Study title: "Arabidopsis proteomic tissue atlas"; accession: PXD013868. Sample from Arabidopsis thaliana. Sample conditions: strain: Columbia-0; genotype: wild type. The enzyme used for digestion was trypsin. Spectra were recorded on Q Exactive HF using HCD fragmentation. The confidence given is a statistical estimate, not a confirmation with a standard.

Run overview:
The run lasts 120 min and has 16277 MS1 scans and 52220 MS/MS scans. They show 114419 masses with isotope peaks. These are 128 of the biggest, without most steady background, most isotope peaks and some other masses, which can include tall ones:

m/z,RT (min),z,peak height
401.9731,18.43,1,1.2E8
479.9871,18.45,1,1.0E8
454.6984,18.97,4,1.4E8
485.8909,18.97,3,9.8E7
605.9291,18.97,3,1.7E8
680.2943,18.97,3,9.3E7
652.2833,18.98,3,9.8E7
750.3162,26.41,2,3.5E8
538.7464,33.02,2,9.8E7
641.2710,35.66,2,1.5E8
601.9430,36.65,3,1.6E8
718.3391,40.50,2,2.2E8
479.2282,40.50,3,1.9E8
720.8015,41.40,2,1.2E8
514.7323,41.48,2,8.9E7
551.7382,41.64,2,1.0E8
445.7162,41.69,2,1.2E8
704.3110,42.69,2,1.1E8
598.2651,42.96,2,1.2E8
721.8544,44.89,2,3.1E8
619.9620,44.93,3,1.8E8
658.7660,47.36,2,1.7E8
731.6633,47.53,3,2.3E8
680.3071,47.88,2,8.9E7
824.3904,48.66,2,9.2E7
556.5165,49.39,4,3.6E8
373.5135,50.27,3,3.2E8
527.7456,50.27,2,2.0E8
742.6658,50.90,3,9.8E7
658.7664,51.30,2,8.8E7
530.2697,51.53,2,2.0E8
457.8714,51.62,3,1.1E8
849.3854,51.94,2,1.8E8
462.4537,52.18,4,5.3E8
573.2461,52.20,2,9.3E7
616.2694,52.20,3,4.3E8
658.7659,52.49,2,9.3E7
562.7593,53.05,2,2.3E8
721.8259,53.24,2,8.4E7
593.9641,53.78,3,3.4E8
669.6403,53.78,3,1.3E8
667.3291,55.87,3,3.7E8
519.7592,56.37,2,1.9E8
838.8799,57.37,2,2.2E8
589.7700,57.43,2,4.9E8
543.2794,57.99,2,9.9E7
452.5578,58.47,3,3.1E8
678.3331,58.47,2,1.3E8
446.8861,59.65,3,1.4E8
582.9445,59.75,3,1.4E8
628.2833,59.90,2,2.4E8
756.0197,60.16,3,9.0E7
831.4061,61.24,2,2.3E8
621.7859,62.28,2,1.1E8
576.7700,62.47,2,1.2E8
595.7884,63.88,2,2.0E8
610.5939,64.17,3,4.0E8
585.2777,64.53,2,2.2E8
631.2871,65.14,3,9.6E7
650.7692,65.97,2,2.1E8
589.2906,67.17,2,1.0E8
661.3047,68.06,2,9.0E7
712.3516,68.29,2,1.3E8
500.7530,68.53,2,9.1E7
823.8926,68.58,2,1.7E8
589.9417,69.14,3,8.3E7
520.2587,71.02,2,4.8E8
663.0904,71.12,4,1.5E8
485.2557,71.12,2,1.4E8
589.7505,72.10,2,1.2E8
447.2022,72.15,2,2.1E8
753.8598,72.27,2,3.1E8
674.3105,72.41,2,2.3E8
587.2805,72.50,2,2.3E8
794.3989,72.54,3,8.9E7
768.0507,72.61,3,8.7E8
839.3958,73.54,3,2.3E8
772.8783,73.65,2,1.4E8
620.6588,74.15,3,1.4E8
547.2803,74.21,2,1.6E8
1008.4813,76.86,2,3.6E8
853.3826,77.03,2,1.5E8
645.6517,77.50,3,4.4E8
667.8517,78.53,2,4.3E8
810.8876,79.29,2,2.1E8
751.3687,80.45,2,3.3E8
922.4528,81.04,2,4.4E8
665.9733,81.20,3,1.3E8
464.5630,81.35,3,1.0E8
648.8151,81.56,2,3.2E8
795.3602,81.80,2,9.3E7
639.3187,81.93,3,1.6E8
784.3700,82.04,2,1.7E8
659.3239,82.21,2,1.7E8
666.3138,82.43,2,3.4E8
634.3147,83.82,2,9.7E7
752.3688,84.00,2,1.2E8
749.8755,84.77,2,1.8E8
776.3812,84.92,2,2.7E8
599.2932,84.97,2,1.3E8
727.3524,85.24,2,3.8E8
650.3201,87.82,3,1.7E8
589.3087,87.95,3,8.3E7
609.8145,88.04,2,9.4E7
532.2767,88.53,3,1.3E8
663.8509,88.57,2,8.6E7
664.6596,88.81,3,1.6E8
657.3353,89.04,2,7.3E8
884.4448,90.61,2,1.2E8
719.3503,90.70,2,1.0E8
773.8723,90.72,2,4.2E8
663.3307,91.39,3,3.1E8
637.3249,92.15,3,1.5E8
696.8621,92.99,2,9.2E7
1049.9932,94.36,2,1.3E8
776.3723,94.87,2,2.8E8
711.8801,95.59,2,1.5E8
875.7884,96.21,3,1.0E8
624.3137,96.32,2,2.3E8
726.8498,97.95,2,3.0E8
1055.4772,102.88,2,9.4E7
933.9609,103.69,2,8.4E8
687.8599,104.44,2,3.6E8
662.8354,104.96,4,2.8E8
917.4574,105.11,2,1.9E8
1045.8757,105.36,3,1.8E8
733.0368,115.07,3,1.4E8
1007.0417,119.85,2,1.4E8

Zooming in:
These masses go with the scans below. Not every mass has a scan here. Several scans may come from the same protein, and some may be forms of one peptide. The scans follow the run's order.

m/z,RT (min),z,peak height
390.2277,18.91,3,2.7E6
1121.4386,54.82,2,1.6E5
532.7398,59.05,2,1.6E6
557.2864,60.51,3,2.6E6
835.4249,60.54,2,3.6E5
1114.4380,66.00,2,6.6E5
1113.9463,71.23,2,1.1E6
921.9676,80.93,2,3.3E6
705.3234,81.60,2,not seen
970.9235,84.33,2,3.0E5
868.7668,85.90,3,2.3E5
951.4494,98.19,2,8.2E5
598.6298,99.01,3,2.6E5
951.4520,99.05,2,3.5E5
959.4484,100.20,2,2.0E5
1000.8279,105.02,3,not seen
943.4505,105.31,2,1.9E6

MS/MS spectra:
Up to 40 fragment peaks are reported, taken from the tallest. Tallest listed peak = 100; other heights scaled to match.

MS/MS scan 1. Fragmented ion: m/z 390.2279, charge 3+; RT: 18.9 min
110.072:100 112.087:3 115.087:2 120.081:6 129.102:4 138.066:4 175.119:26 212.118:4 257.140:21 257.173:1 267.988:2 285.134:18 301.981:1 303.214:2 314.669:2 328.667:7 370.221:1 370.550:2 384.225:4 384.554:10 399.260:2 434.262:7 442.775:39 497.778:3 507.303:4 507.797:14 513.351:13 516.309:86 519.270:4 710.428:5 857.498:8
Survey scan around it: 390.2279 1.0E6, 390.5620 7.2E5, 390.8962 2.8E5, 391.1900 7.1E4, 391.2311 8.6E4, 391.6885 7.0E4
Fragment annotation: 110.072: imm. H | 112.087: imm. R-NH3 | 120.081: imm. F | 175.119: y1 | 257.140: a2 | 285.134: b2 | 303.214: y2 | 328.667: b5 2+ | 384.225: p-H2O 3+ | 384.554: p-NH3 3+ | 399.260: y6 2+ | 434.262: y7-NH3 2+ | 442.775: y7 2+ | 497.778: b8 2+ | 507.303: y8-H2O 2+ | 507.797: y8-NH3 2+ | 513.351: y4 | 516.309: y8 2+ | 519.270: internal-FSQR
Leading candidate: HFSQRPIKR
Conf.: 0.99
Also possible: none in contention

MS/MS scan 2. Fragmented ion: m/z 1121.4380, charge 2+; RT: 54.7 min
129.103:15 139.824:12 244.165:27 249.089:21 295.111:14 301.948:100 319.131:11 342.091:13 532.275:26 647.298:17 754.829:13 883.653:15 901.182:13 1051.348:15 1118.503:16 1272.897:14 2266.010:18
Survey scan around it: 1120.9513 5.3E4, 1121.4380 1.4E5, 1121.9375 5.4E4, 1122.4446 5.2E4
Fragment annotation: 129.103: y1-H2O | 244.165: y2 | 295.111: b2 | 532.275: y5 | 647.298: y6 | 1118.503: y10
Leading candidate: YMTM(+15.99)M(+15.99)DSMTNDELDSSNPK
Conf.: 0.35
Also possible: YMTMM(+15.99)DSM(+15.99)TNDELDSSNPK, probability 0.25; YMTM(+15.99)MDSM(+15.99)TNDELDSSNPK, probability 0.20
Localization is not certain.

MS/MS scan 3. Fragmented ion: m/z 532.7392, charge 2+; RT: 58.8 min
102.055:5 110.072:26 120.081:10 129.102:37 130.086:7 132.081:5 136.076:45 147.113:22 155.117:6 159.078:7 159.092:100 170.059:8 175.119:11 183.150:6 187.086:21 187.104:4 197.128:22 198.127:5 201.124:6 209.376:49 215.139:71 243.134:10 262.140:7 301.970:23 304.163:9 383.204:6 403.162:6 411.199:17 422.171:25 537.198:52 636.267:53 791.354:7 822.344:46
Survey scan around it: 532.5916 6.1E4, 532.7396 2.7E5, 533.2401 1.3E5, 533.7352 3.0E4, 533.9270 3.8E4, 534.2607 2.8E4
Fragment annotation: 102.055: a1 | 129.102: y1-H2O | 130.086: y1-NH3 | 147.113: y1 | 159.092: imm. W | 215.139: a2 | 243.134: b2 | 262.140: y2 | 403.162: y6-NH3 2+ | 411.199: b3-H2O | 422.171: y3 | 537.198: y4 | 636.267: y5 | 822.344: y6
Leading candidate: ELWVDC(+57.02)DK
Conf.: 0.99
Also possible: none in contention

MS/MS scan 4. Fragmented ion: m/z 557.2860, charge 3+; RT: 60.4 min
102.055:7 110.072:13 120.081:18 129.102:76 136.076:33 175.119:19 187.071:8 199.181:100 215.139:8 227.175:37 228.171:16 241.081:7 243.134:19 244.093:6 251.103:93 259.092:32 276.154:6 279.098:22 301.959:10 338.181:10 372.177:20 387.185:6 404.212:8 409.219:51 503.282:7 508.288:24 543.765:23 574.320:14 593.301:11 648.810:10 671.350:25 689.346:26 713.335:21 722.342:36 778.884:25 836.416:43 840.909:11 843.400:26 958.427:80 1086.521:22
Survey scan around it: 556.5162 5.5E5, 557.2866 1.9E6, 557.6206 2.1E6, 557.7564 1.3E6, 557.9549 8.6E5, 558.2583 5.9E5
Fragment annotation: 102.055: imm. E | 136.076: imm. Y | 175.119: y1 | 199.181: a2 | 215.139: internal-LE-CO | 227.175: b2 | 228.171: internal-VK | 241.081: internal-EE-H2O | 243.134: internal-LE | 251.103: internal-DY-CO | 259.092: internal-EE | 279.098: internal-DY | 338.181: y2 | 372.177: internal-LEE | 409.219: y3 | 508.288: y4 | 543.765: y9 2+ | 593.301: y10 2+ | 648.810: y11-H2O 2+ | 671.350: y5 | 713.335: y12-H2O 2+ | 722.342: y12 2+ | 778.884: y13 2+ | 843.400: y7 | 958.427: y8 | 1086.521: y9
Leading candidate: ILEEVKN(+0.98)GDYVAYR
Conf.: 0.99
Also possible: none in contention

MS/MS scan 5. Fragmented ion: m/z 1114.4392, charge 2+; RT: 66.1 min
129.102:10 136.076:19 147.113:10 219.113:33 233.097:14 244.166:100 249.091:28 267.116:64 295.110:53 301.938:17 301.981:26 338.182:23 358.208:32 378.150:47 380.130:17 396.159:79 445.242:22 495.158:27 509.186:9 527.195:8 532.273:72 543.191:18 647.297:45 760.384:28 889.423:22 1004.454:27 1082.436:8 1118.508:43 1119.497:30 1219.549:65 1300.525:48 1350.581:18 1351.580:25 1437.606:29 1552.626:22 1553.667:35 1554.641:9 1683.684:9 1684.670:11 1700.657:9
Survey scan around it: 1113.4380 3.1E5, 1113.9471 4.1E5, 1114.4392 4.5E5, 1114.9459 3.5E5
Fragment annotation: 129.102: y1-H2O | 136.076: imm. Y | 147.113: y1 | 233.097: internal-MT | 244.166: y2 | 249.091: internal-TM(+15.99) | 267.116: a2 | 295.110: b2 | 358.208: y3 | 378.150: b3-H2O | 380.130: internal-MTM(+15.99) | 396.159: b3 | 445.242: y4 | 495.158: internal-TM(+15.99)MD | 532.273: y5 | 543.191: b4 | 647.297: y6 | 760.384: y7 | 889.423: y8 | 1004.454: y9 | 1118.508: y10 | 1219.549: y11 | 1350.581: y12 | 1351.580: y12 13C | 1437.606: y13 | 1552.626: y14 | 1683.684: y15
Leading candidate: YMTM(+15.99)MDSMTNDELDSSNPK picked at isotope +2
Conf.: 0.50
Also possible: YMTMM(+15.99)DSMTNDELDSSNPK picked at isotope +2, probability 0.45
Localization is not certain.

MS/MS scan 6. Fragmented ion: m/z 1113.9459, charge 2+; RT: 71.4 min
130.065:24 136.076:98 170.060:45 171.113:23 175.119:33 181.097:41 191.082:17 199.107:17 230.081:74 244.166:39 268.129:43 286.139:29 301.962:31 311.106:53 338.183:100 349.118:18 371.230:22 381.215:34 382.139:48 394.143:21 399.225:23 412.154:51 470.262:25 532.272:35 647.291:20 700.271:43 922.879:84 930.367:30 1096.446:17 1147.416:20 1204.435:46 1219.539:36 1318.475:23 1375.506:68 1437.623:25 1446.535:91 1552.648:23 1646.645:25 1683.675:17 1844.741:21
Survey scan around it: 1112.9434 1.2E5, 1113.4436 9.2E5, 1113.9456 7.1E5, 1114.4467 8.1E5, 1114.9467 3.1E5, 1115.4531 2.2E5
Fragment annotation: 136.076: imm. Y | 244.166: y2 | 311.106: b2 | 394.143: b3-H2O | 412.154: b3 | 532.272: y5 | 647.291: y6 | 1204.435: b10-H2O | 1219.539: y11 | 1437.623: y13 | 1552.648: y14 | 1683.675: y15
Leading candidate: YM(+15.99)TMMDSMTNDELDSSNPK picked at isotope +1
Conf.: 0.99
Also possible: none in contention

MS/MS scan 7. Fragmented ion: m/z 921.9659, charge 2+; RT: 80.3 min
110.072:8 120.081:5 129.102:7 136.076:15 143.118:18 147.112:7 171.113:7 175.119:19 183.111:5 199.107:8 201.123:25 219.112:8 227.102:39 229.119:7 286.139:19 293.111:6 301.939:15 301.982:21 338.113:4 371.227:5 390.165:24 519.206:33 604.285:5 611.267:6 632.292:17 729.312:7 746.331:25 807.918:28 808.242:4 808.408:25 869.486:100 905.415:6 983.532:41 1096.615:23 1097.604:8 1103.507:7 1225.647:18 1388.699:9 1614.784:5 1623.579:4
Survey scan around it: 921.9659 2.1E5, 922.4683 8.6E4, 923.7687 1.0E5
Fragment annotation: 136.076: imm. Y | 175.119: y1 | 199.107: internal-PE-CO | 201.123: a2 | 227.102: internal-PE | 229.119: b2 | 390.165: internal-PEY | 519.206: internal-PEYE | 632.292: internal-PEYEL | 729.312: b6-H2O | 807.918: y13 2+ | 869.486: y7 | 983.532: y8 | 1096.615: y9 | 1225.647: y10 | 1388.699: y11 | 1614.784: y13
Leading candidate: EVPEYELNPQELQVR
Conf.: 0.99
Also possible: none in contention

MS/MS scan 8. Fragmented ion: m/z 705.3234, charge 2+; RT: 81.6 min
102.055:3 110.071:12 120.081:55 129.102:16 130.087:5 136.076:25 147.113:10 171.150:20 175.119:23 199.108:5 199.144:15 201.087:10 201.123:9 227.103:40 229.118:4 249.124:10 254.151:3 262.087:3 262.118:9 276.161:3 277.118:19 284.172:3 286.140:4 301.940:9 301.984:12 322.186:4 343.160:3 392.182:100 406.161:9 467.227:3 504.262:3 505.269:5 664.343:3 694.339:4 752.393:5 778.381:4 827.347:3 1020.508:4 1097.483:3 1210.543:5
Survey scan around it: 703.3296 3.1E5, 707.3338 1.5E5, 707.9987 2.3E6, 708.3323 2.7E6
Fragment annotation: no ion series assigned
Leading candidate: not identified

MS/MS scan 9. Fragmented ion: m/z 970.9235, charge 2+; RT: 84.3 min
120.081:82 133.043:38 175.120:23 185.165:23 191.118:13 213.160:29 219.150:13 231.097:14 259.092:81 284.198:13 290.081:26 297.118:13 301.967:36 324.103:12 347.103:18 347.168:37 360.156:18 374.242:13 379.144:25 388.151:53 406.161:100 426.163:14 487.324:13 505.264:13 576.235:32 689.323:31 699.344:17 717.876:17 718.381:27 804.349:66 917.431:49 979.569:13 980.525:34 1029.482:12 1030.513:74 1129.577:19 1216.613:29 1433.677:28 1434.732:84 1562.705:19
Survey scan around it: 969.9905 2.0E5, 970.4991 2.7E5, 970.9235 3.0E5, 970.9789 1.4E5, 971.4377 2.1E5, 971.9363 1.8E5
Fragment annotation: 120.081: imm. F | 133.043: imm. C(cam) | 175.120: y1 | 185.165: internal-VL-CO | 191.118: a2 | 213.160: internal-VL | 290.081: internal-C(+57.02)E | 347.103: internal-C(+57.02)EG | 347.168: y3 | 379.144: b3 | 576.235: y5 | 689.323: y6 | 804.349: y7 | 917.431: y8 | 1030.513: y9 | 1129.577: y10 | 1216.613: y11 | 1433.677: y13 | 1562.705: y14
Leading candidate: FAC(+57.02)EGC(+57.02)SVLLDINDGDR
Conf.: 0.99
Also possible: none in contention

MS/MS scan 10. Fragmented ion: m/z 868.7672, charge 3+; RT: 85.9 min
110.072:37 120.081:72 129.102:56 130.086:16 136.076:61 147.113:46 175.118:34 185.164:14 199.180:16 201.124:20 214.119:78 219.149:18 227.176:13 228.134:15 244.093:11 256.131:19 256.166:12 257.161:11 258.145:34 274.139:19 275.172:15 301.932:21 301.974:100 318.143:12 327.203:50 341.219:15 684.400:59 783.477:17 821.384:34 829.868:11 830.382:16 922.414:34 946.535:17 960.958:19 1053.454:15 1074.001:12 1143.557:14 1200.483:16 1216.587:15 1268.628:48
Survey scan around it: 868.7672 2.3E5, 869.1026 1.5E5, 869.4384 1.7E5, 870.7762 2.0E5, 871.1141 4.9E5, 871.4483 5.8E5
Fragment annotation: 110.072: imm. H | 120.081: imm. F | 129.102: y1-H2O | 130.086: y1-NH3 | 136.076: imm. Y | 147.113: y1 | 257.161: y2-H2O | 258.145: y2-NH3 | 275.172: y2 | 684.400: y6 | 783.477: y7 | 821.384: b14-NH3 2+ | 829.868: b14 2+ | 946.535: y8 | 960.958: b16 2+ | 1143.557: b9
Leading candidate: YRDFYIVGESYAGHYVPQLAQK
Conf.: 0.90
Also possible: none in contention

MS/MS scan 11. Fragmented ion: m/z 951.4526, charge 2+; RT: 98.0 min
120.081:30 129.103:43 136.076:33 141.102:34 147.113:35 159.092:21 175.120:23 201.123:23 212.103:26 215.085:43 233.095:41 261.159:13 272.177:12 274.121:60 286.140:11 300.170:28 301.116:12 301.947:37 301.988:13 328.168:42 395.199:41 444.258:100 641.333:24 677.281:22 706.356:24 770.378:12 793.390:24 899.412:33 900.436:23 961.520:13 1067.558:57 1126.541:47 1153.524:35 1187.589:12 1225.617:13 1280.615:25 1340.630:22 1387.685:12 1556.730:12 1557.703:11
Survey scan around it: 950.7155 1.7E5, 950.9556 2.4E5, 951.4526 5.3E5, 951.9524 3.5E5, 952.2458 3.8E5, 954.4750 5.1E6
Fragment annotation: 120.081: imm. F | 129.103: y1-H2O | 147.113: y1 | 215.085: b2-H2O | 233.095: b2 | 328.168: b3-H2O | 395.199: y3 | 641.333: y5 | 677.281: b6 | 770.378: y6 | 899.412: y7 | 1126.541: y9 | 1225.617: y10 | 1340.630: y11 | 1556.730: y13
Leading candidate: MTLSEDVNLEEFVM(+15.99)TK
Conf.: 0.99
Also possible: none in contention

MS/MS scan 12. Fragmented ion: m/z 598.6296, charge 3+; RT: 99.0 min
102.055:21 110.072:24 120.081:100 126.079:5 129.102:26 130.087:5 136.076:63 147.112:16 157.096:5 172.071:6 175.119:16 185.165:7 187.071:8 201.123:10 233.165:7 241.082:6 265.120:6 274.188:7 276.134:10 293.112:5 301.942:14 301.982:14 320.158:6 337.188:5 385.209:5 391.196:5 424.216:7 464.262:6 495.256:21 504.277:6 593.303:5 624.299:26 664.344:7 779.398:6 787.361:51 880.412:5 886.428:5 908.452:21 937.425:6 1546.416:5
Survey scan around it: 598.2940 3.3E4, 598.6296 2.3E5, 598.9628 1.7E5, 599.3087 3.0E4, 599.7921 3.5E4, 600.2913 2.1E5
Fragment annotation: 102.055: imm. E | 120.081: imm. F | 129.102: y1-H2O | 130.087: y1-NH3 | 136.076: imm. Y | 147.112: y1 | 265.120: internal-YE-CO | 276.134: internal-FQ | 293.112: internal-YE | 320.158: y2-NH3 | 337.188: y2 | 391.196: b3 | 424.216: y3 | 495.256: y4 | 504.277: b4 | 624.299: y5 | 779.398: b6 | 787.361: y6 | 886.428: y7 | 908.452: b7
Leading candidate: FKDIFQEVYEASW(+3.99)K
Conf.: 0.90
Also possible: none in contention

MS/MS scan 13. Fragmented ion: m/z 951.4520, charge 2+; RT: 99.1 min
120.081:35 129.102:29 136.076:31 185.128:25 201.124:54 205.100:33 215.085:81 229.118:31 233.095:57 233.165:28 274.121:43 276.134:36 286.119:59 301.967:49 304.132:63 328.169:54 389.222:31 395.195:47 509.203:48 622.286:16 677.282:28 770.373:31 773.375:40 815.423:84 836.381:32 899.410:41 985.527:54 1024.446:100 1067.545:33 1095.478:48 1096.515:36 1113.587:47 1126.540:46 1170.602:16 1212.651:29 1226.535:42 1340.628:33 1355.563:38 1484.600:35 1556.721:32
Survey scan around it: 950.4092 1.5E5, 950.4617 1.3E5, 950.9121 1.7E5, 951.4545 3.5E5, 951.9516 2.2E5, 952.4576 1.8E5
Same precursor as scan 11. Recurring here: that scan's b2, b6, y3, y6, y7, y9, y11 and y13.
Fragment annotation: 120.081: imm. F | 129.102: y1-H2O | 205.100: a2 | 215.085: b2-H2O | 233.095: b2 | 328.169: b3-H2O | 395.195: y3 | 677.282: b6 | 770.373: y6 | 899.410: y7 | 1126.540: y9 | 1340.628: y11 | 1556.721: y13
Leading candidate: MTLSEDVNLEEFVM(+15.99)TK
Conf.: 0.99
Also possible: none in contention

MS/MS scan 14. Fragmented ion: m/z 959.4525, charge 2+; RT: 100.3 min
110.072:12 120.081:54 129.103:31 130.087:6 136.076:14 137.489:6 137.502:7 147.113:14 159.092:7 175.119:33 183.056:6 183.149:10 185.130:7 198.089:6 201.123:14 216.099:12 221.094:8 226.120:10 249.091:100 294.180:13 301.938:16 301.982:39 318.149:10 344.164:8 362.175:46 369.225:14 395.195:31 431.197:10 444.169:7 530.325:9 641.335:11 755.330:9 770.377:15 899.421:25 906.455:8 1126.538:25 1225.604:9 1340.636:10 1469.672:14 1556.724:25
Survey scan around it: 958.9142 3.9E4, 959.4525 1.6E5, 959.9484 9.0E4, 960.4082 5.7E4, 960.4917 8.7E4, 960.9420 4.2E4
Relative to scan 11, the neutral mass is about 16.00 Da heavier. The peaks in common include that scan's y3, y5, y6, y7, y9, y10, y11 and y13. Moved by the same mass: that scan's b2 to 249.091.
Fragment annotation: 120.081: imm. F | 129.103: y1-H2O | 130.087: y1-NH3 | 147.113: y1 | 201.123: internal-LS | 221.094: a2 | 249.091: b2 | 344.164: b3-H2O | 362.175: b3 | 395.195: y3 | 431.197: b4-H2O | 641.335: y5 | 770.377: y6 | 899.421: y7 | 1126.538: y9 | 1225.604: y10 | 1340.636: y11 | 1469.672: y12 | 1556.724: y13
Leading candidate: M(+15.99)TLSEDVNLEEFVM(+15.99)TK
Conf.: 0.90
Also possible: none in contention

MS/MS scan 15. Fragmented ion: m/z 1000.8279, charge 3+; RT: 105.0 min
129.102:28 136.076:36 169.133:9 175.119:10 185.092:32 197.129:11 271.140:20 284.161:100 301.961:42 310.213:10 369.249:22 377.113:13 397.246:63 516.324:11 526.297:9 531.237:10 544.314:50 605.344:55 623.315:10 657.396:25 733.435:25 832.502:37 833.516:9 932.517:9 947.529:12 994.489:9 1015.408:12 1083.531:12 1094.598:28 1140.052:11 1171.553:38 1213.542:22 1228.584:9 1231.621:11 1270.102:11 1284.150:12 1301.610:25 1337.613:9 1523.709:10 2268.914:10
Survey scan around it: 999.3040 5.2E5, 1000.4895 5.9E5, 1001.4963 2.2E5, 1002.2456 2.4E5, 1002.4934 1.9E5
Fragment annotation: 169.133: internal-PV-CO | 175.119: y1 | 185.092: b2 | 197.129: internal-PV | 284.161: b3 | 310.213: internal-PVI | 369.249: a4 | 397.246: b4 | 526.297: b5-H2O | 544.314: b5 | 605.344: y5 | 657.396: b6 | 733.435: y6 | 832.502: y7 | 947.529: y8 | 994.489: p-NH3 3+ | 1094.598: y9 | 1301.610: y22 2+
Leading candidate: SPVIFIGTGEHM(+15.99)DEFEVFDVKPFVSR picked at isotope +2
Conf.: 0.90
Also possible: none in contention

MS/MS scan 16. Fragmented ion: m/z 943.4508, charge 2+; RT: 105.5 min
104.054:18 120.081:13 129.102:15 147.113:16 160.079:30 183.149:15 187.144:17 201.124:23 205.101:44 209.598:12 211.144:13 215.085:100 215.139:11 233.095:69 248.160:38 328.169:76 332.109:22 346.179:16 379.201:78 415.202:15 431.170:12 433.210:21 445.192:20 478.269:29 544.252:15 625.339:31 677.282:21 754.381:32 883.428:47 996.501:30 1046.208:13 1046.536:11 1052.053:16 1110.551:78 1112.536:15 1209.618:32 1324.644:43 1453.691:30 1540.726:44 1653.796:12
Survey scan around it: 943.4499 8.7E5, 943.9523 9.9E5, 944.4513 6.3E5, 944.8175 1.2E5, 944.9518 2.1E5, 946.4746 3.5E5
Against scan 13, the neutral mass is about 16.00 Da lighter. Recurring here: scan 13's b2 and b6. Shifted by that mass: that scan's y3 to 379.201, y6 to 754.381, y7 to 883.428, y9 to 1110.551, y11 to 1324.644.
Fragment annotation: 104.054: imm. M | 120.081: imm. F | 129.102: y1-H2O | 147.113: y1 | 187.144: internal-TL-CO | 201.124: internal-LS | 205.101: a2 | 215.085: b2-H2O | 215.139: internal-TL | 233.095: b2 | 248.160: y2 | 328.169: b3-H2O | 332.109: internal-SED | 346.179: b3 | 379.201: y3 | 415.202: b4-H2O | 433.210: b4 | 445.192: internal-LSED | 478.269: y4 | 625.339: y5 | 677.282: b6 | 754.381: y6 | 883.428: y7 | 996.501: y8 | 1110.551: y9 | 1209.618: y10 | 1324.644: y11 | 1453.691: y12 | 1540.726: y13 | 1653.796: y14
Leading candidate: MTLSEDVNLEEFVMTK
Conf.: 0.99
Also possible: none in contention

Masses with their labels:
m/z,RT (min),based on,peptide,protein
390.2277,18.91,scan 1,HFSQRPIKR,RPL36AA
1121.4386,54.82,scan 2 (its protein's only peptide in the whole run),YMTM(+15.99)M(+15.99)DSMTNDELDSSNPK (site uncertain),SRP-54C (rests on one peptide)
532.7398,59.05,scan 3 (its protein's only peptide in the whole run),ELWVDC(+57.02)DK,Peptidase A1 domain-containing protein (A0A5S9SDS5) (rests on one peptide)
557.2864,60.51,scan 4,ILEEVKN(+0.98)GDYVAYR,PUR5
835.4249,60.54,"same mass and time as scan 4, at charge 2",ILEEVKN(+0.98)GDYVAYR,PUR5
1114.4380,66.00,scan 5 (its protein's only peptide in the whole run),YMTM(+15.99)MDSMTNDELDSSNPK picked at isotope +2 (site uncertain),SRP-54C (rests on one peptide)
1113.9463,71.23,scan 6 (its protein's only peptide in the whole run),YM(+15.99)TMMDSMTNDELDSSNPK picked at isotope +1,SRP-54C (rests on one peptide)
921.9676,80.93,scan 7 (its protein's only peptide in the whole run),EVPEYELNPQELQVR,hypothetical protein (A0A7G2EQV1) (rests on one peptide)
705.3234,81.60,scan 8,no label,-
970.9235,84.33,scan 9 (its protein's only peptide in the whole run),FAC(+57.02)EGC(+57.02)SVLLDINDGDR,tRNA (adenine(58)-N(1))-methyltransferase non-catalytic subunit TRM6 (A0A178VXI6) (rests on one peptide)
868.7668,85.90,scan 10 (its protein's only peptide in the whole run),YRDFYIVGESYAGHYVPQLAQK,SCPL22 (rests on one peptide)
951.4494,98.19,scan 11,MTLSEDVNLEEFVM(+15.99)TK,RPT2A
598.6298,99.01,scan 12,FKDIFQEVYEASW(+3.99)K,CICDH
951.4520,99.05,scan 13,MTLSEDVNLEEFVM(+15.99)TK,RPT2A
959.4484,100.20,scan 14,M(+15.99)TLSEDVNLEEFVM(+15.99)TK,RPT2A
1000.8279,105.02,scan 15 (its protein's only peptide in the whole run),SPVIFIGTGEHM(+15.99)DEFEVFDVKPFVSR picked at isotope +2,SRP-54C (or a close relative) (rests on one peptide)
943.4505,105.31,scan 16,MTLSEDVNLEEFVMTK,RPT2A

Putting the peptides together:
- Scans 2, 5, 6 and 15: 2 peptides of Signal recognition particle subunit SRP54 3 (SRP-54C, P49967). These scans cover residues 268-293 and 376-394 of its 495 residues. 1 of the peptides could also come from a close relative.